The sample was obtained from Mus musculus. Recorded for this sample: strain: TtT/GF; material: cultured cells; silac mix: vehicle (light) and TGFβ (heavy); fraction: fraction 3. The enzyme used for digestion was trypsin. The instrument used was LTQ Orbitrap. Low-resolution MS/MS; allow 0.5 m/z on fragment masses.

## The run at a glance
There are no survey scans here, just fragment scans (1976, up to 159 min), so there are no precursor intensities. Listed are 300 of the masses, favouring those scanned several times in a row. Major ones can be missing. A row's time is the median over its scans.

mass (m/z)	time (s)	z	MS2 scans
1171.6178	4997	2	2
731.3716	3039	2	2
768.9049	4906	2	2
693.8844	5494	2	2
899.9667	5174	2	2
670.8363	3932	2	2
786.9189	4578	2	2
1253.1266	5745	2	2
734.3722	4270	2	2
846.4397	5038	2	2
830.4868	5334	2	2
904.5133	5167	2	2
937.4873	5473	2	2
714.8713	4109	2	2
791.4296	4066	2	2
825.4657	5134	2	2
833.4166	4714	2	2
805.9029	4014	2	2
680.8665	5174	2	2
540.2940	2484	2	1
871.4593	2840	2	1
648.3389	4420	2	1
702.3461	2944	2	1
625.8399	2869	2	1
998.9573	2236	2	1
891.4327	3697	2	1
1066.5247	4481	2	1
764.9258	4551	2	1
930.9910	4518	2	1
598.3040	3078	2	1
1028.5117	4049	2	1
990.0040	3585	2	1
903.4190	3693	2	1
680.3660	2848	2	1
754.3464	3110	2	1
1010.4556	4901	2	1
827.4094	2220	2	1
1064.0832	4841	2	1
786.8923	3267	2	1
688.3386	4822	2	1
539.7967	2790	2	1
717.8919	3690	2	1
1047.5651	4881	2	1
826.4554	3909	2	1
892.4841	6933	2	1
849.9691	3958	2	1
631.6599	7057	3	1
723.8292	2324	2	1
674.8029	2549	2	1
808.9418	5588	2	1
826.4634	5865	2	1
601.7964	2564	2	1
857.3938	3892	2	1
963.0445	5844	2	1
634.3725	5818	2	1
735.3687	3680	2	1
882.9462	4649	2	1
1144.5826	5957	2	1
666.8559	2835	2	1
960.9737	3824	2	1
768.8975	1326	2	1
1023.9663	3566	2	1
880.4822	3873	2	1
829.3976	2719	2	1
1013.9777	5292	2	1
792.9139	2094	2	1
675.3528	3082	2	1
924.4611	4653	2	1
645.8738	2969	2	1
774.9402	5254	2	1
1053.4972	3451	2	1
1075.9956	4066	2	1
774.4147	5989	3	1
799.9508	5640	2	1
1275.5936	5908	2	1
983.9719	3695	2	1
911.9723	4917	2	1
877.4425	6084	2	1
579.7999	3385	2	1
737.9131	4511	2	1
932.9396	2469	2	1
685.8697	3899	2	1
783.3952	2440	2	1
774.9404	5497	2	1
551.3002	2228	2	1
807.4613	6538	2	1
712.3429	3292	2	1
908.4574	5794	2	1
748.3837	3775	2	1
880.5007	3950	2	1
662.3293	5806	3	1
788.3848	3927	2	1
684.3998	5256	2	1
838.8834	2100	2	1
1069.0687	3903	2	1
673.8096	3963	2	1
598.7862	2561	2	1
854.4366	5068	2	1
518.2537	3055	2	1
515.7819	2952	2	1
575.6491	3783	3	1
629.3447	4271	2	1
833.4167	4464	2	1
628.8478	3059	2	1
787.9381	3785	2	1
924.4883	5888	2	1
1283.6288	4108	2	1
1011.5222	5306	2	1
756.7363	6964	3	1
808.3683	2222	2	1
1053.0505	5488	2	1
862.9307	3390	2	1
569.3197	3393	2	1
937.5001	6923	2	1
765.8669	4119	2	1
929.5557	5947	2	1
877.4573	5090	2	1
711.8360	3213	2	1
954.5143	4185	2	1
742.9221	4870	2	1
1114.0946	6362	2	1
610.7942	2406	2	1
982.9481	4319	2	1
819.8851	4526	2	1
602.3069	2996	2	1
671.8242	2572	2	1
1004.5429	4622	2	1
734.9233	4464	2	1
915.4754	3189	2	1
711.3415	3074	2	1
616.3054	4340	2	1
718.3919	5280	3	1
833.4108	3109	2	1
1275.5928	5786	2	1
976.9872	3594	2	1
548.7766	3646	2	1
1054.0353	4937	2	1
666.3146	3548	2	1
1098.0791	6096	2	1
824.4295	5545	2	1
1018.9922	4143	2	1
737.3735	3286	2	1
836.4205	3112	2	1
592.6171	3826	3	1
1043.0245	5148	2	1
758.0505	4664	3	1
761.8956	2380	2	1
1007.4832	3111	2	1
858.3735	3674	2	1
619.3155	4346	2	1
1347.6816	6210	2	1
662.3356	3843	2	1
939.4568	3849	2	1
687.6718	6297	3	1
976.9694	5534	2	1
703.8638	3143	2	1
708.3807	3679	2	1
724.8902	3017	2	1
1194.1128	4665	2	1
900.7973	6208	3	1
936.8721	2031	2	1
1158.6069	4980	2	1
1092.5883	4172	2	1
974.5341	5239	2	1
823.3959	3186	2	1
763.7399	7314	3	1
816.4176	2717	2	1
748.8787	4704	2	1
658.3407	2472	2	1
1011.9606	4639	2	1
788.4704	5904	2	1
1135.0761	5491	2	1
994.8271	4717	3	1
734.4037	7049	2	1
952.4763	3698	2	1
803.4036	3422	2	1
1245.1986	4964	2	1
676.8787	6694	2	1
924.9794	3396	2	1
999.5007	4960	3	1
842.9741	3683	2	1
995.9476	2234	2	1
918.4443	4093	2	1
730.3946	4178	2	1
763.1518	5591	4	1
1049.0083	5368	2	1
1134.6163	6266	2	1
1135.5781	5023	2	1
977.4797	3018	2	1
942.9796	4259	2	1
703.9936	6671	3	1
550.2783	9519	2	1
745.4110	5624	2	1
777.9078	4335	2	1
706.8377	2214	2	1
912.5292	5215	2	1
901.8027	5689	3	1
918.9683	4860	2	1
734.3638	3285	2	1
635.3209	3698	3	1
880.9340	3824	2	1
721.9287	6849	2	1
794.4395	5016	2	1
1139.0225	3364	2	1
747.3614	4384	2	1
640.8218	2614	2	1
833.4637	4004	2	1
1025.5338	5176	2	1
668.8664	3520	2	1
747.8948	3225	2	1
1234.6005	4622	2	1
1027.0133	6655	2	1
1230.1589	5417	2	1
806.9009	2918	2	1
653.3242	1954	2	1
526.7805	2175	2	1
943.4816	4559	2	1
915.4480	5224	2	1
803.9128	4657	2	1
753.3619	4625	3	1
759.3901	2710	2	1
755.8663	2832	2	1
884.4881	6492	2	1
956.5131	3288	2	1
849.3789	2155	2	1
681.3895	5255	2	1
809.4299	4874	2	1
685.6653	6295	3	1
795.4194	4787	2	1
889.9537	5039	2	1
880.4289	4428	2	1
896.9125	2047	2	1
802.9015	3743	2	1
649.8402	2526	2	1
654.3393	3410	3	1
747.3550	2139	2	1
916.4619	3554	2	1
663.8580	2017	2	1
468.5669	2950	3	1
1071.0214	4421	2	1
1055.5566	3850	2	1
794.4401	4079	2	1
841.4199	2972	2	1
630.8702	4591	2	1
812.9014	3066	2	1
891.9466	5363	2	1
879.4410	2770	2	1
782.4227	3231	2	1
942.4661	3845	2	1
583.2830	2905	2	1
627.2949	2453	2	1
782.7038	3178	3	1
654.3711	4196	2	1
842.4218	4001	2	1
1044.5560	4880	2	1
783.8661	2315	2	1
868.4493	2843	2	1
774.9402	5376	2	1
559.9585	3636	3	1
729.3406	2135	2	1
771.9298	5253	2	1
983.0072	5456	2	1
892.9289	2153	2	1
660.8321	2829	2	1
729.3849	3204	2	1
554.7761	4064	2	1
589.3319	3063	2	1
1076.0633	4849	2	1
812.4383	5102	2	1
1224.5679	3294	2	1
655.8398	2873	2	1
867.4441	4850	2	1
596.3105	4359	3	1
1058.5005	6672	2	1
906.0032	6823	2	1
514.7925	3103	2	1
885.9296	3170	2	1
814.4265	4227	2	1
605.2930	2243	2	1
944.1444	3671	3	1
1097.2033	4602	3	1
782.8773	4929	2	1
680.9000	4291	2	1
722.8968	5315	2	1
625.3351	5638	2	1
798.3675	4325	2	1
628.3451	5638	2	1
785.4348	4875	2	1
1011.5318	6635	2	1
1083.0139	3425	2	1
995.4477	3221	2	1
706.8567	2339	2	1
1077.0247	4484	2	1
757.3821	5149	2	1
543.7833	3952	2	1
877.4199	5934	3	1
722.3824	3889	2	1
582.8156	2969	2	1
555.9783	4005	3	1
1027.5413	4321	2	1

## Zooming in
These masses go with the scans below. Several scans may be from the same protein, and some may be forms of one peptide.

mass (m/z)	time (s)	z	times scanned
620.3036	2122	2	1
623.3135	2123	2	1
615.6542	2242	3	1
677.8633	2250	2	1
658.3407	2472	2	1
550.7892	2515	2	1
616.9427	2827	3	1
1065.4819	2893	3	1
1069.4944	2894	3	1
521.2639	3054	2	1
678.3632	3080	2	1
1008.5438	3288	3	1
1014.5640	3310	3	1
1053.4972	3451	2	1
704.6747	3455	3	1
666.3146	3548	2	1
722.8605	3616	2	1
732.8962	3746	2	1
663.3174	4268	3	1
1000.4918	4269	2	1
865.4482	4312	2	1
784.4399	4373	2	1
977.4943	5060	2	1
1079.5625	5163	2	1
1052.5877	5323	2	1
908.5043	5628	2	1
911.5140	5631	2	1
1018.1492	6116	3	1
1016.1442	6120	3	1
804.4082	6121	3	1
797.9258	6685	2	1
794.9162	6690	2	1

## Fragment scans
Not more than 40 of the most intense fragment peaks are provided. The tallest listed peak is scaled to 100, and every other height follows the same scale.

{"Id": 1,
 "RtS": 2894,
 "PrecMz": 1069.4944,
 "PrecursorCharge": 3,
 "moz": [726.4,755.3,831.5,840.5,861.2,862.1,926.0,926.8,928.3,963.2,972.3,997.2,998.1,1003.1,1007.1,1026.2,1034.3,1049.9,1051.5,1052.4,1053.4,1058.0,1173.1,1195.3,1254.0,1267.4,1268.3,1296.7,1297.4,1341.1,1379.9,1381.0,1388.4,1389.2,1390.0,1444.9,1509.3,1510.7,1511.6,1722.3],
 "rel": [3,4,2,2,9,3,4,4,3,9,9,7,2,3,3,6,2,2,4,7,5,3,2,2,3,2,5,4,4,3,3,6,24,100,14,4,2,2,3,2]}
Best hit: SNTQPSSC(cam)SSEVSK(+6)PDGAGEGPAQSLTEQMK(+6) [good, 90%]
Explained peaks: y(17)++ (861.2) | y(19)++ (972.3) | y(23)++ (1173.1) | y(25)++ (1296.7) | y(27)++ (1388.4) | y(19)-H2O++ or y(28)-H2O+++ (963.2)

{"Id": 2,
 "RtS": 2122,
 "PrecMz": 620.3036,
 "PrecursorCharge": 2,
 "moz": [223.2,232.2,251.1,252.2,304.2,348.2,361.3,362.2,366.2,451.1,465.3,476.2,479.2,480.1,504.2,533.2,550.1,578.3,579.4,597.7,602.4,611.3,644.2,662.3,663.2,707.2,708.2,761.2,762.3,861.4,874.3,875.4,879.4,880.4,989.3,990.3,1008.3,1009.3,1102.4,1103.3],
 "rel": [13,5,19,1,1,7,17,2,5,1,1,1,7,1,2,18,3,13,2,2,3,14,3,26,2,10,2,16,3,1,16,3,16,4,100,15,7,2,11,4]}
Best hit: HIDLVEGDEGR [firm, 99%]
Explained peaks: y(2)+ (232.2) | y(3)+ (361.3) | y(4)+ (476.2) | y(5)+ (533.2) | y(6)+ (662.3) | y(7)+ (761.2) | y(8)+ (874.3) | y(9)+ (989.3) | y(10)+ (1102.4) | b(2)+ (251.1) | b(3)+ (366.2) | b(4)+ (479.2) | b(5)+ (578.3) | b(6)+ (707.2) | b(8)+ (879.4) | b(9)+ (1008.3) | y(6)-H2O+ (644.2) | b(3)-H2O+ (348.2) | a(2)+ (223.2) | a(5)+ (550.1) | precursor-H2O++ (611.3) | y(3)+ 13C (362.2) | b(4)+ 13C (480.1) | b(5)+ 13C (579.4) | y(6)+ 13C (663.2) | b(6)+ 13C (708.2) | y(7)+ 13C (762.3) | y(8)+ 13C (875.4) | b(8)+ 13C (880.4) | b(9)+ 13C (1009.3) | y(10)+ 13C (1103.3)

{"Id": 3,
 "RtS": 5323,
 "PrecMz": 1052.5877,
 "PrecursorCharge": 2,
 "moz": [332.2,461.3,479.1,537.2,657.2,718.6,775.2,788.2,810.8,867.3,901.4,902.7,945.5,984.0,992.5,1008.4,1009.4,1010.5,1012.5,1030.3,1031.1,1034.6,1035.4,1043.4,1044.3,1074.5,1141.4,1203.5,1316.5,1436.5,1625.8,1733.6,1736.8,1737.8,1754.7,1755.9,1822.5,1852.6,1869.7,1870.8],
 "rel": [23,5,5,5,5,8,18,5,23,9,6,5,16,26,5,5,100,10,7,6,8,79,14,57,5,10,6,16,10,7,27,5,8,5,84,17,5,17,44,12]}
Best hit: HPDEPVLLEEPVVLALAEK(+6) [firm, 99%]
Explained peaks: y(5)+ (537.2) | y(9)+ (945.5) | y(10)+ (1074.5) | y(11)+ (1203.5) | y(12)+ (1316.5) | y(15)+ (1625.8) | y(16)+ (1754.7) | y(17)+ (1869.7) | y(18)++ (984.0) | b(4)+ (479.1) | b(7)+ (788.2) | b(8)+ (901.4) | b(9)+ (1030.3) | y(16)-H2O+ (1736.8) | b(3)-H2O+ (332.2) | b(6)-H2O+ (657.2) | b(9)-H2O+ (1012.5) | b(10)-H2O+ (1141.4) | b(13)-H2O+ (1436.5) | b(14)-H2O++ (775.2) | b(15)-H2O++ (810.8) | b(16)-H2O+ (1733.6) | b(16)-H2O++ (867.3) | precursor-H2O++ (1043.4) | y(16)+ 13C (1755.9) | y(17)+ 13C (1870.8)

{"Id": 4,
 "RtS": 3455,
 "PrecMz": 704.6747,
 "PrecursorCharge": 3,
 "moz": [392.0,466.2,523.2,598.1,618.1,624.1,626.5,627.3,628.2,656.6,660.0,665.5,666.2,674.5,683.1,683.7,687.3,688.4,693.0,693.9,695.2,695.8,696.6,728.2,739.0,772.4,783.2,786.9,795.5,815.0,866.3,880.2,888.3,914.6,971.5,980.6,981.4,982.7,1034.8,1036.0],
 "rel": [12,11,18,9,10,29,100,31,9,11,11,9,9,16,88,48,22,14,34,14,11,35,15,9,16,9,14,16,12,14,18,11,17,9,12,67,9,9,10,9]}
Best hit: HIDC(cam)ASVYGNETEIGEALK(+6) [good, 85%]
Explained peaks: y(4)+ (466.2) | y(5)+ (523.2) | y(8)+ (866.3) | b(7)+ (783.2) | b(7)++ (392.0) | b(11)++ (624.1) | b(12)++ (674.5) | b(13)++ (739.0) | b(14)++ (795.5) | b(16)++ (888.3) | b(18)++ (980.6) | b(15)-H2O++ (815.0) | b(18)-H2O++ (971.5) | y(12)++ or b(12)-H2O++ (665.5)

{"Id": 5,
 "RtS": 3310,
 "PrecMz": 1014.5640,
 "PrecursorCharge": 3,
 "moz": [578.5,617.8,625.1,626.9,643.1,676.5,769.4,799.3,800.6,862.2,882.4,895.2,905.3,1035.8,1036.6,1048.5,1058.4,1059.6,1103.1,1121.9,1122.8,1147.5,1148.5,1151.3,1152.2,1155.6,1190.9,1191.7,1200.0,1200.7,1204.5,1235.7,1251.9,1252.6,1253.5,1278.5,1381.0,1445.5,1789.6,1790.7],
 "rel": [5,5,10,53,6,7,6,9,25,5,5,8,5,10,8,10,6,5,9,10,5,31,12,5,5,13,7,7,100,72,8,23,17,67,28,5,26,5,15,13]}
Best hit: LTDELAPPK(+6)PPLPEGEVPPPR(+6)PPPPEEK(+6) [firm, 99%]
Explained peaks: y(7)+ (799.3) | y(9)+ (1058.4) | y(10)+ (1155.6) | y(10)++ (578.5) | y(11)+ (1252.6) | y(11)++ (626.9) | y(12)++ (676.5) | y(14)++ (769.4) | y(16)++ (882.4) | y(19)++ (1035.8) | y(20)++ (1103.1) | y(22)++ (1200.0) | y(22)+++ (800.6) | y(23)++ (1235.7) | b(6)+ (643.1) | b(12)+ (1278.5) | b(17)+ (1789.6) | b(17)++ (895.2) | b(21)++ (1121.9) | b(26)++ (1381.0) | b(27)++ (1445.5) | b(6)-H2O+ (625.1) | b(11)-H2O+ (1147.5) | y(11)+ 13C (1253.5) | b(17)+ 13C (1790.7)

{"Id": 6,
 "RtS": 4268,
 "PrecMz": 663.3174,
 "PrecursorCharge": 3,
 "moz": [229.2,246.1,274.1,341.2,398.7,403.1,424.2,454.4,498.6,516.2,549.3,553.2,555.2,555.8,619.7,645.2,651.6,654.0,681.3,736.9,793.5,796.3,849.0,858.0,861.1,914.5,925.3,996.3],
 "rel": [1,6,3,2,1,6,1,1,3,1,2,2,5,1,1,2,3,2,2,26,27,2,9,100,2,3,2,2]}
Best hit: C(cam)LELFSELAEDKENYK [firm, 99%]
Explained peaks: y(3)+ (424.2) | y(4)+ (553.2) | y(5)+ (681.3) | y(5)++ (341.2) | y(6)+ (796.3) | y(7)+ (925.3) | y(8)++ (498.6) | y(9)++ (555.2) | y(12)++ (736.9) | y(13)++ (793.5) | y(14)++ (858.0) | y(15)++ (914.5) | b(2)+ (274.1) | b(3)+ (403.1) | b(4)+ (516.2) | y(14)-H2O++ (849.0) | a(2)+ (246.1)

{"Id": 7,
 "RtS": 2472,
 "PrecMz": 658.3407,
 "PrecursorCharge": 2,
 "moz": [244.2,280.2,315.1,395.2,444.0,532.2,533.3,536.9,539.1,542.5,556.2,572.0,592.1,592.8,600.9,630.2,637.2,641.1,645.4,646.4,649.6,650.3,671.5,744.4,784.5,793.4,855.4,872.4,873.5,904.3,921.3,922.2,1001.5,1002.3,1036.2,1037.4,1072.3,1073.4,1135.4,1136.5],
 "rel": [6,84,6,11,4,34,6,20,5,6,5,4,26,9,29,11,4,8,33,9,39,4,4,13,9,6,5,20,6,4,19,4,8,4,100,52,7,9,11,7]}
Best hit: DQAEQVLHDVR(+6) [firm, 99%]
Explained peaks: y(2)+ (280.2) | y(3)+ (395.2) | y(4)+ (532.2) | y(5)+ (645.4) | y(6)+ (744.4) | y(7)+ (872.4) | y(8)+ (1001.5) | y(9)++ (536.9) | y(10)++ (600.9) | b(2)+ (244.2) | b(3)+ (315.1) | b(4)+ (444.0) | b(6)+ (671.5) | b(7)+ (784.5) | b(8)+ (921.3) | b(9)+ (1036.2) | b(10)+ (1135.4) | y(7)-NH3+ (855.4) | y(10)-H2O++ (592.1) | b(8)-NH3+ (904.3) | precursor-H2O++ (649.6) | y(4)+ 13C (533.3) | y(5)+ 13C (646.4) | y(7)+ 13C (873.5) | b(8)+ 13C (922.2) | b(9)+ 13C (1037.4) | b(10)+ 13C (1136.5)

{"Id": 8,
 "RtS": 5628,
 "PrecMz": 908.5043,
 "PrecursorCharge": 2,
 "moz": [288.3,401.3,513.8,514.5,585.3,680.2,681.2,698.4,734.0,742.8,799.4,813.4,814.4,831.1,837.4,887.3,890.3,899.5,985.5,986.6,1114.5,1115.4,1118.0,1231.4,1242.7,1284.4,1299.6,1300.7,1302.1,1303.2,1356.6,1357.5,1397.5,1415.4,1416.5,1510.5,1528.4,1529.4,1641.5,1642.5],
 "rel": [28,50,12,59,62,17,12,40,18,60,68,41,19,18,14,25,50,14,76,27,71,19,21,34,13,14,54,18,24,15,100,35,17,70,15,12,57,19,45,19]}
Best hit: AFLQGGQEATDIALLLR [firm, 99%]
Explained peaks: y(2)+ (288.3) | y(3)+ (401.3) | y(4)+ (514.5) | y(5)+ (585.3) | y(6)+ (698.4) | y(7)+ (813.4) | y(9)+ (985.5) | y(10)+ (1114.5) | y(11)+ (1242.7) | y(12)+ (1299.6) | y(13)+ (1356.6) | y(14)++ (742.8) | y(15)++ (799.4) | b(8)+ (831.1) | b(12)+ (1231.4) | b(14)+ (1415.4) | b(16)+ (1641.5) | y(6)-H2O+ (680.2) | y(14)-H2O++ (734.0) | b(13)-H2O+ (1284.4) | b(14)-H2O+ (1397.5) | b(15)-H2O+ (1510.5) | precursor-H2O++ (899.5) | y(7)+ 13C (814.4) | y(9)+ 13C (986.6) | y(10)+ 13C (1115.4) | y(12)+ 13C (1300.7) | y(13)+ 13C (1357.5) | b(14)+ 13C (1416.5) | b(16)+ 13C (1642.5)

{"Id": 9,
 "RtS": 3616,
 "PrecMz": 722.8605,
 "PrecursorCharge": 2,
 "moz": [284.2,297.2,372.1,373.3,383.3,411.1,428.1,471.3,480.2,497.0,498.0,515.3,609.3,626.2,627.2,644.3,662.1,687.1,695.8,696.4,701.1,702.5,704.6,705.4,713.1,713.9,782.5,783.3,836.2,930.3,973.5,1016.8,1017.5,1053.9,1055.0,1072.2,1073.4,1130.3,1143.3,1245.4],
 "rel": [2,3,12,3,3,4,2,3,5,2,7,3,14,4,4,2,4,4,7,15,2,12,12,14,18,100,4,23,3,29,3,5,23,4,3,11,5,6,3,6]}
Best hit: QADLSFSSPVEMK(+6) [firm, 99%]
Explained peaks: y(2)+ (284.2) | y(5)+ (609.3) | y(6)+ (696.4) | y(7)+ (783.3) | y(8)+ (930.3) | y(9)+ (1017.5) | y(10)+ (1130.3) | y(11)+ (1245.4) | b(4)+ (428.1) | b(5)+ (515.3) | b(6)+ (662.1) | b(8)+ (836.2) | b(3)-H2O+ (297.2) | b(4)-NH3+ (411.1) | b(5)-H2O+ (497.0) | b(5)-NH3+ (498.0) | b(6)-H2O+ (644.3) | b(11)-H2O+ (1143.3) | precursor-H2O++ (713.9)

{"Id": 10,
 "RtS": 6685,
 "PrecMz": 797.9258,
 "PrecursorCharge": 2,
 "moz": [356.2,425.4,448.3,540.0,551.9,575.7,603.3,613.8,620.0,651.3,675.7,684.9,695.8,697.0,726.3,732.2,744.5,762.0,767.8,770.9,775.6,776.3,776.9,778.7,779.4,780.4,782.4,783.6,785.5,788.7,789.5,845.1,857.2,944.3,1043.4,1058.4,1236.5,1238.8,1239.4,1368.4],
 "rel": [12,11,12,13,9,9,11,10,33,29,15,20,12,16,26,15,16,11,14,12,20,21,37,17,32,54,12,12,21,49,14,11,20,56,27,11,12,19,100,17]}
Best hit: LLEPVVSMWDMLR(+6) [firm, 99%]
Explained peaks: y(4)+ (540.0) | y(5)+ (726.3) | y(6)+ (857.2) | y(7)+ (944.3) | y(8)+ (1043.4) | y(10)+ (1239.4) | y(10)++ (620.0) | y(11)+ (1368.4) | y(11)++ (684.9) | b(3)+ (356.2) | b(6)+ (651.3) | precursor-H2O++ (788.7)

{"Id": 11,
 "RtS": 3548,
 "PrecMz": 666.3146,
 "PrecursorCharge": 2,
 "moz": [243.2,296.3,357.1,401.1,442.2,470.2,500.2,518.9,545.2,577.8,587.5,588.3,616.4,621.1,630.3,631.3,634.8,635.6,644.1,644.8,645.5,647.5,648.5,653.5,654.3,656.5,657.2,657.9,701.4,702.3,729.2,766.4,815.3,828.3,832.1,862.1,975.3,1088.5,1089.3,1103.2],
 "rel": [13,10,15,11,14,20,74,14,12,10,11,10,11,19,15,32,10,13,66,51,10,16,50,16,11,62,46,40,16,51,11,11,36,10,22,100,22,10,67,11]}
Best hit: IENLC(cam)AMGFDR(+6) [firm, 99%]
Explained peaks: y(2)+ (296.3) | y(4)+ (500.2) | y(5)+ (631.3) | y(6)+ (702.3) | y(7)+ (862.1) | y(8)+ (975.3) | y(9)+ (1089.3) | y(9)++ (545.2) | b(2)+ (243.2) | b(3)+ (357.1) | b(4)+ (470.2) | b(5)+ (630.3) | b(6)+ (701.4) | b(7)-NH3+ (815.3) | a(4)+ (442.2) | precursor-H2O++ (657.2)

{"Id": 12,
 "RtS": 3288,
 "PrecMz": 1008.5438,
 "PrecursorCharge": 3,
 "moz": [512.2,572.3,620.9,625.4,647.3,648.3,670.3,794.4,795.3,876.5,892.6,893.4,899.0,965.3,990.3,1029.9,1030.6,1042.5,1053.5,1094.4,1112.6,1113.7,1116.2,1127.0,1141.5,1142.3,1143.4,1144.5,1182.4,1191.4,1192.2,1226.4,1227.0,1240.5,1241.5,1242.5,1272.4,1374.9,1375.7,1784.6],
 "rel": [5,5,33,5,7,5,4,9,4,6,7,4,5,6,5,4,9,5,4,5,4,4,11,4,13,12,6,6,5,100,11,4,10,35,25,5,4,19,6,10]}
Against scan 5, the neutral mass is about 18.06 Da lighter. Moved by the same mass, divided by the ion's charge: that scan's y(22)++ to 1191.4, y(22)+++ to 794.4, y(23)++ to 1227.0.
Best hit: LTDELAPPKPPLPEGEVPPPRPPPPEEK [good, 90%]
Explained peaks: y(11)+ (1240.5) | y(11)++ (620.9) | y(12)++ (670.3) | y(16)++ (876.5) | y(19)++ (1029.9) | y(22)++ (1191.4) | y(22)+++ (794.4) | y(23)++ (1227.0) | b(9)+ (965.3) | b(12)+ (1272.4) | b(17)++ (892.6) | b(21)++ (1116.2) | b(26)++ (1374.9) | b(11)-H2O+ (1141.5) | b(11)-H2O+ 13C (1142.3) | y(11)+ 13C (1241.5)

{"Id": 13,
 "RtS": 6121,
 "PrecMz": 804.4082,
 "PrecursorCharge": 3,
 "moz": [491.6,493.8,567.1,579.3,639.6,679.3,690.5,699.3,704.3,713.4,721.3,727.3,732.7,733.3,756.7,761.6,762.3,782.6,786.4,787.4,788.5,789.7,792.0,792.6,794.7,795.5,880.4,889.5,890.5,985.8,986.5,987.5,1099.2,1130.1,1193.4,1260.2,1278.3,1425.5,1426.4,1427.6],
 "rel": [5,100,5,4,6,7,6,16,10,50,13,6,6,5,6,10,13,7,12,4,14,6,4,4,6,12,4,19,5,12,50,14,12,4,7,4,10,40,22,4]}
Best hit: FSEAEHWLDYFPPLAVQDLK(+6) [good, 90%]
Explained peaks: y(6)+ (679.3) | y(8)+ (889.5) | y(9)+ (986.5) | y(9)++ (493.8) | y(10)++ (567.1) | b(10)++ (639.6) | b(11)+ (1425.5) | b(11)++ (713.4) | b(12)++ (762.3) | b(19)++ (1130.1) | b(11)-H2O++ (704.3) | y(8)+ 13C (890.5) | y(9)+ 13C (987.5) | b(11)+ 13C (1426.4)

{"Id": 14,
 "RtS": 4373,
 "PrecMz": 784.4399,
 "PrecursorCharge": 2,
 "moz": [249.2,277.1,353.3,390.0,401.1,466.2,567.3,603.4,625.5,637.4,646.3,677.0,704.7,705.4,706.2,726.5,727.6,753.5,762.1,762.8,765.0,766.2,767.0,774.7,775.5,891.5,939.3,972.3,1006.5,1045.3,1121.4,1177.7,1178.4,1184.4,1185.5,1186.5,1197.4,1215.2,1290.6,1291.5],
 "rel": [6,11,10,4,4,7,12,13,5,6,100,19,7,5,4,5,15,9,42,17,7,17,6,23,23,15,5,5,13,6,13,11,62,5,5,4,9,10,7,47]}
Best hit: IYIGDDNPLTLTVK(+6) [firm, 99%]
Explained peaks: y(3)+ (353.3) | y(4)+ (466.2) | y(5)+ (567.3) | y(8)+ (891.5) | y(9)+ (1006.5) | y(10)+ (1121.4) | y(11)+ (1178.4) | y(12)+ (1291.5) | y(12)++ (646.3) | b(2)+ (277.1) | b(3)+ (390.0) | b(6)+ (677.0) | y(12)-H2O++ (637.4) | b(11)-H2O+ (1197.4) | a(2)+ (249.2) | precursor-H2O++ (775.5)

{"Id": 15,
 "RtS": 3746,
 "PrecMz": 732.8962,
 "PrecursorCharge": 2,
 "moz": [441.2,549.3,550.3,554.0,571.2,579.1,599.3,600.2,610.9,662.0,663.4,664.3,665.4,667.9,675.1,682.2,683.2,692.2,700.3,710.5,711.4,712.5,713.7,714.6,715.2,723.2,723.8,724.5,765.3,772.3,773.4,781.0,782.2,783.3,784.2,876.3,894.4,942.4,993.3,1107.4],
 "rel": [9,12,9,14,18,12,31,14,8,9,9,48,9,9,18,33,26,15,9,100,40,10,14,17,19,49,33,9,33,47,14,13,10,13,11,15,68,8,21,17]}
Best hit: MLLNVETPADVTR(+6) [firm, 99%]
Explained peaks: y(6)+ (664.3) | y(7)+ (765.3) | y(8)+ (894.4) | y(10)+ (1107.4) | y(11)++ (610.9) | b(5)+ (571.2) | b(6)+ (700.3) | y(5)-H2O+ (549.3) | y(8)-H2O+ (876.3) | b(6)-H2O+ (682.2) | b(7)-H2O+ (783.3) | precursor-H2O++ (723.8) | y(6)+ 13C (665.4)

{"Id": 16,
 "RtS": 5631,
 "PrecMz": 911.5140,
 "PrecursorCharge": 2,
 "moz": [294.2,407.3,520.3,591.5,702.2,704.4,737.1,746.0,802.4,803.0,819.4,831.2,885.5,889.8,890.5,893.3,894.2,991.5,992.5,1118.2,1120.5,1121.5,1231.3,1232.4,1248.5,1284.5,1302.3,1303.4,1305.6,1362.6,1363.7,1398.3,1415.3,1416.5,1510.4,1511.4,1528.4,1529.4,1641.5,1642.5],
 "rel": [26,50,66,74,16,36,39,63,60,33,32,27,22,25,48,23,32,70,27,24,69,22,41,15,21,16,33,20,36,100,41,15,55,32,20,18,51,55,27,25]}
Against scan 8, this peptide measures about 6.02 Da heavier. The peaks in common include scan 8's b(8)+ and b(12)+. Moved by the same mass: that scan's y(2)+ to 294.2, y(3)+ to 407.3, y(4)+ to 520.3, y(5)+ to 591.5, y(6)+ to 704.4.
Best hit: AFLQGGQEATDIALLLR(+6) [firm, 99%]
Explained peaks: y(2)+ (294.2) | y(3)+ (407.3) | y(4)+ (520.3) | y(5)+ (591.5) | y(6)+ (704.4) | y(7)+ (819.4) | y(9)+ (991.5) | y(10)+ (1120.5) | y(11)+ (1248.5) | y(12)+ (1305.6) | y(13)+ (1362.6) | y(14)++ (746.0) | b(7)+ (702.2) | b(8)+ (831.2) | b(11)+ (1118.2) | b(12)+ (1231.3) | b(13)+ (1302.3) | b(13)-H2O+ (1284.5) | y(15)++ or y(7)-NH3+ (802.4) | y(9)+ 13C (992.5) | y(10)+ 13C (1121.5) | b(12)+ 13C (1232.4) | b(13)+ 13C (1303.4) | y(13)+ 13C (1363.7)

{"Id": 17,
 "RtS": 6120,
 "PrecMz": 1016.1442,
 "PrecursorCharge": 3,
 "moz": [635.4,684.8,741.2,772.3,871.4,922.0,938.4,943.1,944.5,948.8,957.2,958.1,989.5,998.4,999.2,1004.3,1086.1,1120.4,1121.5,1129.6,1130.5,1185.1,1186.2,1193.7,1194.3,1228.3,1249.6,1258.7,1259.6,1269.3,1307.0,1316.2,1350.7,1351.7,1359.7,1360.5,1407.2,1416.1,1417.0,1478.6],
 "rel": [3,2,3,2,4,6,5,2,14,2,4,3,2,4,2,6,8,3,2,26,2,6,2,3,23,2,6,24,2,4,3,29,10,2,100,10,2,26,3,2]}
Best hit: TNISDEESEQATEMLVHNAQNLMQSVK [firm, 99%]
Explained peaks: y(11)++ (635.4) | y(15)++ (871.4) | y(16)++ (922.0) | y(19)++ (1086.1) | y(20)++ (1129.6) | y(21)++ (1194.3) | y(22)++ (1258.7) | y(23)++ (1316.2) | y(24)++ (1359.7) | y(25)++ (1416.1) | y(25)+++ (944.5) | y(21)-H2O++ (1185.1) | y(22)-H2O++ (1249.6) | y(25)-H2O++ (1407.2) | y(12)-H2O+ or y(24)-H2O++ (1350.7)

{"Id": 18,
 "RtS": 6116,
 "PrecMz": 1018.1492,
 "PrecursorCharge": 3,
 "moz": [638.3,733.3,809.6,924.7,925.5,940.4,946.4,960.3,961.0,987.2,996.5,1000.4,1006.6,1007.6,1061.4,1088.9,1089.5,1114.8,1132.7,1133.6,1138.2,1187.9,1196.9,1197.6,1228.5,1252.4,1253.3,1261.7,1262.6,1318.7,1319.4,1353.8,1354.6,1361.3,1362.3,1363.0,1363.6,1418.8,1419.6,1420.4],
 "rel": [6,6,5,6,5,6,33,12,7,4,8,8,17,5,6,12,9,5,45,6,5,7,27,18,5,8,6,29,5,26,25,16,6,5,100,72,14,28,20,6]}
Relative to scan 17, this peptide measures about 6.01 Da heavier. Shifted by that mass, divided by the ion's charge: that scan's y(11)++ to 638.3, y(19)++ to 1088.9, y(20)++ to 1132.7, y(21)++ to 1196.9, y(22)++ to 1261.7.
Best hit: TNISDEESEQATEMLVHNAQNLMQSVK(+6) [firm, 99%]
Explained peaks: y(11)++ (638.3) | y(17)++ (960.3) | y(19)++ (1088.9) | y(20)++ (1132.7) | y(21)++ (1196.9) | y(22)++ (1261.7) | y(23)++ (1319.4) | y(24)++ (1362.3) | y(25)+++ (946.4) | b(20)++ (1114.8) | y(24)-H2O++ (1353.8) | y(9)-H2O+ or b(18)-NH3++ (1006.6)

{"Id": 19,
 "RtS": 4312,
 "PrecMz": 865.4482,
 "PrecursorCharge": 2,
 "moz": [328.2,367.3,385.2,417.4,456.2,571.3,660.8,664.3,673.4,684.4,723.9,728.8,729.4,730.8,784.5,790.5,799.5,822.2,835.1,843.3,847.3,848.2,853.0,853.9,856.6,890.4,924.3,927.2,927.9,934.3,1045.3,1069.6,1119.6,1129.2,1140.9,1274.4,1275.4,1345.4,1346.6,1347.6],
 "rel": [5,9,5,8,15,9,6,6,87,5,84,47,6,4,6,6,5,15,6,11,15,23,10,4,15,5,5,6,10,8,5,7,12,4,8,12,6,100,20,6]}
Best hit: LGITPEGQSYLDQFR(+6) [firm, 99%]
Explained peaks: y(2)+ (328.2) | y(3)+ (456.2) | y(4)+ (571.3) | y(5)+ (684.4) | y(6)+ (847.3) | y(7)+ (934.3) | y(9)+ (1119.6) | y(11)+ (1345.4) | y(11)++ (673.4) | y(12)++ (723.9) | b(4)+ (385.2) | b(12)+ (1274.4) | y(8)-NH3+ (1045.3) | y(11)-H2O++ (664.3) | b(4)-H2O+ (367.3) | precursor-H2O++ (856.6) | b(12)+ 13C (1275.4) | y(11)+ 13C (1346.6)

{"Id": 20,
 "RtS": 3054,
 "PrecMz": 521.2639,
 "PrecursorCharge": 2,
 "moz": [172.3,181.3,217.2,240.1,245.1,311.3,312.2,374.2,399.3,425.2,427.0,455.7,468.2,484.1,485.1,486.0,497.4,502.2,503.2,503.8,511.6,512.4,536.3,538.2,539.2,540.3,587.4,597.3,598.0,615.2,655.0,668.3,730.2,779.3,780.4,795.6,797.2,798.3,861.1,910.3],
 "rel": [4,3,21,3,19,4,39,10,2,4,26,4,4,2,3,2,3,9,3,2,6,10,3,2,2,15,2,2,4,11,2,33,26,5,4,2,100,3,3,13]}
Best hit: MLEQLDMR(+6) [firm, 99%]
Explained peaks: y(1)+ (181.3) | y(2)+ (312.2) | y(3)+ (427.0) | y(4)+ (540.3) | y(5)+ (668.3) | y(6)+ (797.2) | y(7)+ (910.3) | y(7)++ (455.7) | b(2)+ (245.1) | b(3)+ (374.2) | b(4)+ (502.2) | b(5)+ (615.2) | b(6)+ (730.2) | y(6)-H2O+ (779.3) | b(4)-H2O+ (484.1) | b(4)-NH3+ (485.1) | b(5)-H2O+ (597.3) | a(2)+ (217.2) | precursor-H2O++ (512.4) | b(4)+ 13C (503.2) | y(6)+ 13C (798.3)

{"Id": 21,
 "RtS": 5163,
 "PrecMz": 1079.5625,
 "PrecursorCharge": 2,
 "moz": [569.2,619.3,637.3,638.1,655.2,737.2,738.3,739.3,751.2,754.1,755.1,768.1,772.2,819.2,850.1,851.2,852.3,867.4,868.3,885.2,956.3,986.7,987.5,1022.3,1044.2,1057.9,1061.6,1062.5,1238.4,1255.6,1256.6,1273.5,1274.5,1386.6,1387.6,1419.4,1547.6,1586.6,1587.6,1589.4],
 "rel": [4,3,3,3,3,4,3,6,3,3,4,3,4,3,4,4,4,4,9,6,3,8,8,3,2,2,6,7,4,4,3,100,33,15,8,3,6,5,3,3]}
Best hit: NNEDVSIIPPLFTVSVDHR(+6) [fair, 80%]
Explained peaks: y(7)+ (819.2) | y(11)+ (1273.5) | y(11)++ (637.3) | y(12)+ (1386.6) | y(14)+ (1586.6) | b(7)+ (772.2) | b(8)+ (885.2) | y(11)-H2O+ (1255.6) | b(7)-H2O+ (754.1) | b(7)-NH3+ (755.1) | b(8)-NH3+ (868.3) | y(11)+ 13C (1274.5) | y(12)+ 13C (1387.6) | y(14)+ 13C (1587.6)

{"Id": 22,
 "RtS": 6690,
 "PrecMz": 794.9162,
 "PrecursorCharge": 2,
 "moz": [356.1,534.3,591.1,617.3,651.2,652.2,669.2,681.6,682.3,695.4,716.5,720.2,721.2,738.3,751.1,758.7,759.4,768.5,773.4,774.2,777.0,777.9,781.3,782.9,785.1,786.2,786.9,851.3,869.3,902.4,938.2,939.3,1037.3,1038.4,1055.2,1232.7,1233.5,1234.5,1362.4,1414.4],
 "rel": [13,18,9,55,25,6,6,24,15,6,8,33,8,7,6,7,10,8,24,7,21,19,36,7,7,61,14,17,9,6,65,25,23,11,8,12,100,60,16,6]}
Compared with scan 10, this peptide measures about 6.02 Da lighter. The peaks in common include scan 10's b(3)+ and b(6)+. Shifted by that mass: that scan's y(5)+ to 720.2, y(6)+ to 851.3, y(7)+ to 938.2, y(8)+ to 1037.3, y(10)+ to 1233.5.
Best hit: LLEPVVSMWDMLR [firm, 99%]
Explained peaks: y(5)+ (720.2) | y(6)+ (851.3) | y(7)+ (938.2) | y(8)+ (1037.3) | y(10)+ (1233.5) | y(10)++ (617.3) | y(11)+ (1362.4) | y(11)++ (681.6) | b(3)+ (356.1) | b(6)+ (651.2) | b(7)+ (738.3) | b(8)+ (869.3) | b(9)+ (1055.2) | b(12)+ (1414.4) | y(4)+ or b(5)-H2O+ (534.3) | precursor-H2O++ (786.2) | b(6)+ 13C (652.2) | y(5)+ 13C (721.2) | y(7)+ 13C (939.3) | y(8)+ 13C (1038.4) | y(10)+ 13C (1234.5)

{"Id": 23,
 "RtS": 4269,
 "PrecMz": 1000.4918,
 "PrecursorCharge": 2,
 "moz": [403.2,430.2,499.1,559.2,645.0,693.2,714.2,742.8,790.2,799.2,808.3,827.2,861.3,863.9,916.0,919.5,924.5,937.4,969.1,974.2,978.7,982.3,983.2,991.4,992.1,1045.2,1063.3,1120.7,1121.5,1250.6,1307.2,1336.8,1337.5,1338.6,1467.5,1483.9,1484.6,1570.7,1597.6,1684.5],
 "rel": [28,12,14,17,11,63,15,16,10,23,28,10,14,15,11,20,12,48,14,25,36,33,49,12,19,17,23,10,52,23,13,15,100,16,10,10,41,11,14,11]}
Against scan 6, the neutral mass is about 12.04 Da heavier. The peaks in common include that scan's b(3)+. Moved by the same mass, divided by the ion's charge: scan 6's y(5)+ to 693.2, y(6)+ to 808.3, y(7)+ to 937.4, y(12)++ to 742.8, y(13)++ to 799.2.
Best hit: C(cam)LELFSELAEDK(+6)ENYK(+6) [firm, 99%]
Explained peaks: y(3)+ (430.2) | y(4)+ (559.2) | y(5)+ (693.2) | y(6)+ (808.3) | y(7)+ (937.4) | y(9)+ (1121.5) | y(10)+ (1250.6) | y(11)+ (1337.5) | y(12)+ (1484.6) | y(12)++ (742.8) | y(13)+ (1597.6) | y(13)++ (799.2) | y(14)++ (863.9) | b(3)+ (403.2) | b(9)+ (1063.3) | b(13)+ (1570.7) | b(14)+ (1684.5) | b(15)++ (924.5) | y(7)-H2O+ (919.5) | b(5)-H2O+ (645.0) | b(7)-H2O+ (861.3) | y(6)-H2O+ or y(13)-H2O++ (790.2) | y(11)+ 13C (1338.6)

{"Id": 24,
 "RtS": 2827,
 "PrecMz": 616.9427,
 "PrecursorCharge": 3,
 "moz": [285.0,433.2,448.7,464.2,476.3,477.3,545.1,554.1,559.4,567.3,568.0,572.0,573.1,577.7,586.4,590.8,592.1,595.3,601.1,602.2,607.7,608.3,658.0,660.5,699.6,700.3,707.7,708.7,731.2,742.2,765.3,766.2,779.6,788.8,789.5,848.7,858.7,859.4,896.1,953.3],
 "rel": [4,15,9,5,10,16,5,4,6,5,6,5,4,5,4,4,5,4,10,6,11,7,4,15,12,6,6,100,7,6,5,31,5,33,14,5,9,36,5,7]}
Best hit: MWDPHNDPNAQGDAFK(+6) [firm, 99%]
Explained peaks: y(7)+ (742.2) | y(9)+ (953.3) | y(9)++ (477.3) | y(12)++ (660.5) | y(13)++ (708.7) | y(14)++ (766.2) | y(15)++ (859.4) | b(3)+ (433.2) | b(7)+ (896.1) | b(7)++ (448.7) | b(9)++ (554.1) | b(15)++ (848.7) | y(13)-H2O++ (699.6)

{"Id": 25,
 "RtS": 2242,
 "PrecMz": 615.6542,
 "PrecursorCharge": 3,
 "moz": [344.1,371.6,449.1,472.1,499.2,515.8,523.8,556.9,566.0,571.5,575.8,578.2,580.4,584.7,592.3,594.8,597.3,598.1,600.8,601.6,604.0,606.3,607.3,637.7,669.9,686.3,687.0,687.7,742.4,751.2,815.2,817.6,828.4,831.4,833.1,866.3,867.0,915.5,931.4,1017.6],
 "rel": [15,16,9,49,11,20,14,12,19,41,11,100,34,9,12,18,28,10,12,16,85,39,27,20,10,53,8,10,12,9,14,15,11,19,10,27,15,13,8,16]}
Best hit: LPAK(+6)PEVSSDEDVQYR(+6) [firm, 99%]
Explained peaks: y(2)+ (344.1) | y(3)+ (472.1) | y(5)+ (686.3) | y(6)+ (815.2) | y(8)+ (1017.6) | y(15)++ (866.3) | y(15)+++ (578.2) | b(8)+ (828.4) | b(9)+ (915.5) | b(10)++ (515.8) | b(11)++ (580.4) | b(12)++ (637.7) | b(13)++ (687.7) | b(14)++ (751.2) | b(15)++ (833.1) | b(14)-H2O++ (742.4) | y(4)+ or b(11)-H2O++ (571.5)

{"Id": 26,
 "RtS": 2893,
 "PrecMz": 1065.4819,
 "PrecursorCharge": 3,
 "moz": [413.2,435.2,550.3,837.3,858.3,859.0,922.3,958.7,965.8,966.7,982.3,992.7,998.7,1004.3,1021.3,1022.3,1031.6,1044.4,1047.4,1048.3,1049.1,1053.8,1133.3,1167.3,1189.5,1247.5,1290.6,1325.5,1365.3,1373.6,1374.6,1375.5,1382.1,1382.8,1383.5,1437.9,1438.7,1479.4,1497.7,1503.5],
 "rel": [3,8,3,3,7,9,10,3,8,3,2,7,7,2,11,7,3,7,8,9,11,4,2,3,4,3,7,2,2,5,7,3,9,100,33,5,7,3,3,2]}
Relative to scan 1, the neutral mass is about 12.04 Da lighter. Moved by the same mass, divided by the ion's charge: that scan's y(23)++ to 1167.3, y(25)++ to 1290.6, y(27)++ to 1382.8.
Best hit: SNTQPSSC(cam)SSEVSKPDGAGEGPAQSLTEQMK [good, 90%]
Explained peaks: y(11)+ (1189.5) | y(17)++ (858.3) | y(19)++ (965.8) | y(23)++ (1167.3) | y(25)++ (1290.6) | y(27)++ (1382.8) | y(29)+++ (998.7) | y(27)-H2O++ (1373.6) | b(4)-H2O+ (413.2) | y(27)+++ or y(18)++ (922.3)

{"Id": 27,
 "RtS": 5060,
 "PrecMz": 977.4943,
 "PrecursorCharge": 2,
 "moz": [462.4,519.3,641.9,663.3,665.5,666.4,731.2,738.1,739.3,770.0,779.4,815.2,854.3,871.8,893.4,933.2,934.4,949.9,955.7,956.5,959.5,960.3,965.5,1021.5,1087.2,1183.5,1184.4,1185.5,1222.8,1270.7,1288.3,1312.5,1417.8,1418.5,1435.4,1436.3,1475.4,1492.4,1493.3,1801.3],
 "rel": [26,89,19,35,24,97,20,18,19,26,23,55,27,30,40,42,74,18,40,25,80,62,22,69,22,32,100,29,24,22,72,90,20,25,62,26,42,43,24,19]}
Best hit: YEDAYQYQNIFGPLVK(+6) [firm, 99%]
Explained peaks: y(4)+ (462.4) | y(5)+ (519.3) | y(6)+ (666.4) | y(7)+ (779.4) | y(8)+ (893.4) | y(9)+ (1021.5) | y(10)+ (1184.4) | y(11)+ (1312.5) | y(12)+ (1475.4) | y(12)++ (738.1) | b(5)+ (641.9) | b(6)+ (770.0) | b(7)+ (933.2) | b(10)+ (1288.3) | b(11)+ (1435.4) | b(12)+ (1492.4) | b(11)-NH3+ (1418.5) | y(10)+ 13C (1185.5) | b(11)+ 13C (1436.3) | b(12)+ 13C (1493.3)

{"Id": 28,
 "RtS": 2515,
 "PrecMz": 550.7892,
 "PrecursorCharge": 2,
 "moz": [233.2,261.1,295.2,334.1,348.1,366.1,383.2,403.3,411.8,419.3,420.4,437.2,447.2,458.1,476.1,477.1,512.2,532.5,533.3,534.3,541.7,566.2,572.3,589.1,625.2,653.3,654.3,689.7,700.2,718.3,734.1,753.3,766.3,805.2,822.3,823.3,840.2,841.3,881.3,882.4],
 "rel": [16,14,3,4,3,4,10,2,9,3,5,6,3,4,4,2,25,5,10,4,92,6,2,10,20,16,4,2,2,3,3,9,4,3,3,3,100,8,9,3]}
Best hit: FLSQIESDR(+6) [firm, 99%]
Explained peaks: y(3)+ (383.2) | y(4)+ (512.2) | y(5)+ (625.2) | y(6)+ (753.3) | y(7)+ (840.2) | b(2)+ (261.1) | b(3)+ (348.1) | b(4)+ (476.1) | b(5)+ (589.1) | b(6)+ (718.3) | b(7)+ (805.2) | y(3)-NH3+ (366.1) | y(7)-H2O+ (822.3) | y(7)-H2O++ (411.8) | b(4)-H2O+ (458.1) | b(5)-NH3+ (572.3) | b(6)-H2O+ (700.2) | a(2)+ (233.2) | precursor-H2O++ (541.7) | y(7)+ 13C (841.3)

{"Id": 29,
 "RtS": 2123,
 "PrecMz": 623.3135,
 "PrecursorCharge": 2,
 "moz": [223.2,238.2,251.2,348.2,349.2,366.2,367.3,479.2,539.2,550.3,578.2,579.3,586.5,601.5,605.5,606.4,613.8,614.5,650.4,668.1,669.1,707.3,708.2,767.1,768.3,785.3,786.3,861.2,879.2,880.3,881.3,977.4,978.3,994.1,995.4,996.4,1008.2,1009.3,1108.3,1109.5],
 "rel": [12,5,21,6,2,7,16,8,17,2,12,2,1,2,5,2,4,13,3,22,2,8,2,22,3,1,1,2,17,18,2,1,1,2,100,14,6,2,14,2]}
Against scan 2, the neutral mass is about 6.02 Da heavier. Recurring here: that scan's b(2)+, b(3)+, b(4)+, b(5)+, b(6)+, b(8)+ and b(9)+. Moved by the same mass: that scan's y(2)+ to 238.2, y(3)+ to 367.3, y(5)+ to 539.2, y(6)+ to 668.1, y(7)+ to 767.1.
Best hit: HIDLVEGDEGR(+6) [firm, 99%]
Explained peaks: y(2)+ (238.2) | y(3)+ (367.3) | y(5)+ (539.2) | y(6)+ (668.1) | y(7)+ (767.1) | y(8)+ (880.3) | y(9)+ (995.4) | y(10)+ (1108.3) | b(2)+ (251.2) | b(3)+ (366.2) | b(4)+ (479.2) | b(5)+ (578.2) | b(6)+ (707.3) | b(8)+ (879.2) | b(9)+ (1008.2) | y(6)-H2O+ (650.4) | y(9)-H2O+ (977.4) | b(3)-H2O+ (348.2) | a(2)+ (223.2) | precursor-H2O++ (614.5) | b(5)+ 13C (579.3) | y(6)+ 13C (669.1) | b(6)+ 13C (708.2) | y(7)+ 13C (768.3) | y(8)+ 13C (881.3) | y(9)+ 13C (996.4) | b(9)+ 13C (1009.3) | y(10)+ 13C (1109.5)

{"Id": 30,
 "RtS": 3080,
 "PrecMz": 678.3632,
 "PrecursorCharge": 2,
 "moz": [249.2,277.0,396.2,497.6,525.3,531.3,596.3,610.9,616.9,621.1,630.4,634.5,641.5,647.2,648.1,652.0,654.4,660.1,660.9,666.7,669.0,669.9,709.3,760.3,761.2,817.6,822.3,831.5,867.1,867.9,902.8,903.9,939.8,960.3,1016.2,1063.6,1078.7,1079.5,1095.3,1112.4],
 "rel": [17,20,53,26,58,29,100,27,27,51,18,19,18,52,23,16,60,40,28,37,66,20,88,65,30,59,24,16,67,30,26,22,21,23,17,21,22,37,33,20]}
Best hit: LYEQILAENEK(+6) [firm, 99%]
Explained peaks: y(3)+ (396.2) | y(4)+ (525.3) | y(5)+ (596.3) | y(6)+ (709.3) | y(7)+ (822.3) | y(9)+ (1079.5) | b(2)+ (277.0) | b(5)+ (647.2) | b(6)+ (760.3) | b(7)+ (831.5) | b(8)+ (960.3) | y(9)-H2O++ (531.3) | b(5)-NH3+ (630.4) | a(2)+ (249.2) | precursor-H2O++ (669.0) | b(5)+ 13C (648.1) | b(6)+ 13C (761.2)

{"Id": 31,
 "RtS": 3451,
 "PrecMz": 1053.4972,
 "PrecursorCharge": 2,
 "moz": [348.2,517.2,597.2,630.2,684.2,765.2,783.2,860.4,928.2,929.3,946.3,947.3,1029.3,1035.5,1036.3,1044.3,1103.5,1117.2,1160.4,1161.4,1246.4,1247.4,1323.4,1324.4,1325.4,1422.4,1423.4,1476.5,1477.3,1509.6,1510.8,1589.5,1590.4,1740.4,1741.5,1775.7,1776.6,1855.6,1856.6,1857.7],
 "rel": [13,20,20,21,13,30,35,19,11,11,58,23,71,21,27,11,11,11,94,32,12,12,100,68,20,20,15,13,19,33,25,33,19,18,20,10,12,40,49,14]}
Compared with scan 4, the neutral mass is about 6.02 Da lighter. Shared peaks include that scan's b(7)+. Moved by the same mass: scan 4's y(5)+ to 517.2, y(8)+ to 860.4.
Best hit: HIDC(cam)ASVYGNETEIGEALK [firm, 99%]
Explained peaks: y(5)+ (517.2) | y(6)+ (630.2) | y(8)+ (860.4) | y(10)+ (1103.5) | y(11)+ (1160.4) | y(12)+ (1323.4) | y(13)+ (1422.4) | y(14)+ (1509.6) | y(16)+ (1740.4) | y(17)+ (1855.6) | b(5)+ (597.2) | b(6)+ (684.2) | b(7)+ (783.2) | b(8)+ (946.3) | b(10)+ (1117.2) | b(11)+ (1246.4) | b(13)+ (1476.5) | b(14)+ (1589.5) | b(16)+ (1775.7) | b(3)-H2O+ (348.2) | b(7)-H2O+ (765.2) | b(8)-H2O+ (928.2) | precursor-H2O++ (1044.3) | b(8)+ 13C (947.3) | y(11)+ 13C (1161.4) | y(12)+ 13C (1324.4) | y(13)+ 13C (1423.4) | y(14)+ 13C (1510.8) | b(14)+ 13C (1590.4) | y(16)+ 13C (1741.5) | b(16)+ 13C (1776.6) | y(17)+ 13C (1856.6)

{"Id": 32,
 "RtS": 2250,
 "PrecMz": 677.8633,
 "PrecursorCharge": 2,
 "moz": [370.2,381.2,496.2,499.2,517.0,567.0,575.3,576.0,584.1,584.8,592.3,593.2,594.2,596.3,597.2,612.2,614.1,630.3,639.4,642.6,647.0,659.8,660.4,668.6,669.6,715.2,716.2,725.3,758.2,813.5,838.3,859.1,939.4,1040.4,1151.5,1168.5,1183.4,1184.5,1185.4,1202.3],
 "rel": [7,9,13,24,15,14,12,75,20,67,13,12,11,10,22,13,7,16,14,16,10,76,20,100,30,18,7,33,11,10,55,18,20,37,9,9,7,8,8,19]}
Best hit: SVQTTLQTDEVK(+6) [firm, 99%]
Explained peaks: y(3)+ (381.2) | y(4)+ (496.2) | y(5)+ (597.2) | y(6)+ (725.3) | y(7)+ (838.3) | y(8)+ (939.4) | y(9)+ (1040.4) | y(10)+ (1168.5) | y(10)++ (584.8) | b(5)+ (517.0) | b(6)+ (630.3) | b(7)+ (758.2) | b(11)+ (1202.3) | y(10)-NH3+ (1151.5) | b(5)-H2O+ (499.2) | b(6)-H2O+ (612.2) | b(11)-H2O+ (1184.5) | b(11)-NH3+ (1185.4) | precursor-H2O++ (668.6)

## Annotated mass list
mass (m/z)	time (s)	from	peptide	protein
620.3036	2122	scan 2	HIDLVEGDEGR	Hk1
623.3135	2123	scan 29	HIDLVEGDEGR(+6)	Hk1
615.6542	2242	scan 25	LPAK(+6)PEVSSDEDVQYR(+6)	Hadha
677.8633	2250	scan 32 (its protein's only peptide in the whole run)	SVQTTLQTDEVK(+6)	Erlin1 (or a close relative) (rests on one peptide)
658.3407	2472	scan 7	DQAEQVLHDVR(+6)	Gart
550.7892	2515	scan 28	FLSQIESDR(+6)	Hk1 (or a close relative)
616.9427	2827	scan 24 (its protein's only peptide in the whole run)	MWDPHNDPNAQGDAFK(+6)	Snrnp70 (rests on one peptide)
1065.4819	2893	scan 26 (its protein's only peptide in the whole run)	SNTQPSSC(cam)SSEVSKPDGAGEGPAQSLTEQMK	Sqstm1 (rests on one peptide)
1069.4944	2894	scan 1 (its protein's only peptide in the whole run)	SNTQPSSC(cam)SSEVSK(+6)PDGAGEGPAQSLTEQMK(+6)	Sqstm1 (rests on one peptide)
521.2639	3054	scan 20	MLEQLDMR(+6)	Ddx39a (or a close relative)
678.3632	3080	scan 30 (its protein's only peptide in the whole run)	LYEQILAENEK(+6)	Ppp1r12a (rests on one peptide)
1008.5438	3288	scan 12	LTDELAPPKPPLPEGEVPPPRPPPPEEK	Vcl
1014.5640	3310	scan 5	LTDELAPPK(+6)PPLPEGEVPPPR(+6)PPPPEEK(+6)	Vcl
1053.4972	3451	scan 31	HIDC(cam)ASVYGNETEIGEALK	Akr1a1
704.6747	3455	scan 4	HIDC(cam)ASVYGNETEIGEALK(+6)	Akr1a1
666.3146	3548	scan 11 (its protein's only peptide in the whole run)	IENLC(cam)AMGFDR(+6)	Ube2k (rests on one peptide)
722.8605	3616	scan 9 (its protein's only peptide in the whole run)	QADLSFSSPVEMK(+6)	Hnrnpc (rests on one peptide)
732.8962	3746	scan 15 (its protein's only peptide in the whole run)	MLLNVETPADVTR(+6)	Riox2 (rests on one peptide)
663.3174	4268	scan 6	C(cam)LELFSELAEDKENYK	Hsp90ab1
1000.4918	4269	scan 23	C(cam)LELFSELAEDK(+6)ENYK(+6)	Hsp90ab1
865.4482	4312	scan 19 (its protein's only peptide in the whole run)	LGITPEGQSYLDQFR(+6)	Washc4 (rests on one peptide)
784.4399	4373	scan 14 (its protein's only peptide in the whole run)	IYIGDDNPLTLTVK(+6)	Itgav (rests on one peptide)
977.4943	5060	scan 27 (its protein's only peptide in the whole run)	YEDAYQYQNIFGPLVK(+6)	Upf1 (rests on one peptide)
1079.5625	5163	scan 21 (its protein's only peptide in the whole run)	NNEDVSIIPPLFTVSVDHR(+6) (uncertain)	Ssr4, if the peptide is right (rests on one peptide)
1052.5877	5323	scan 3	HPDEPVLLEEPVVLALAEK(+6)	Akr1a1
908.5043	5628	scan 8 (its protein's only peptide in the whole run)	AFLQGGQEATDIALLLR	Dctn1 (rests on one peptide)
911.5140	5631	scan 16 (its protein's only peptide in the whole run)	AFLQGGQEATDIALLLR(+6)	Dctn1 (rests on one peptide)
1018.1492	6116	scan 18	TNISDEESEQATEMLVHNAQNLMQSVK(+6)	Vcl
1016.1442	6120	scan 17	TNISDEESEQATEMLVHNAQNLMQSVK	Vcl
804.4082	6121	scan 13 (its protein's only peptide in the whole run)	FSEAEHWLDYFPPLAVQDLK(+6)	Lars1 (rests on one peptide)
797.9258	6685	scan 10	LLEPVVSMWDMLR(+6)	Vps4b
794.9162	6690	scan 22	LLEPVVSMWDMLR	Vps4b

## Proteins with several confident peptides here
- Scans 2, 28 and 29: 2 peptides of Hexokinase-1 (Hk1, P17710). These scans cover residues 300-310 and 842-850 of its 974 residues. 1 of the peptides could also come from a close relative.
- Scans 3, 4 and 31: 2 peptides of Aldo-keto reductase family 1 member A1 (Akr1a1, Q9JII6). These scans cover residues 43-61 and 222-240 of its 325 residues.
- Scans 5, 12, 17 and 18: 2 peptides of Vinculin (Vcl, Q64727). These scans cover residues 854-881 and 1009-1035 of its 1066 residues.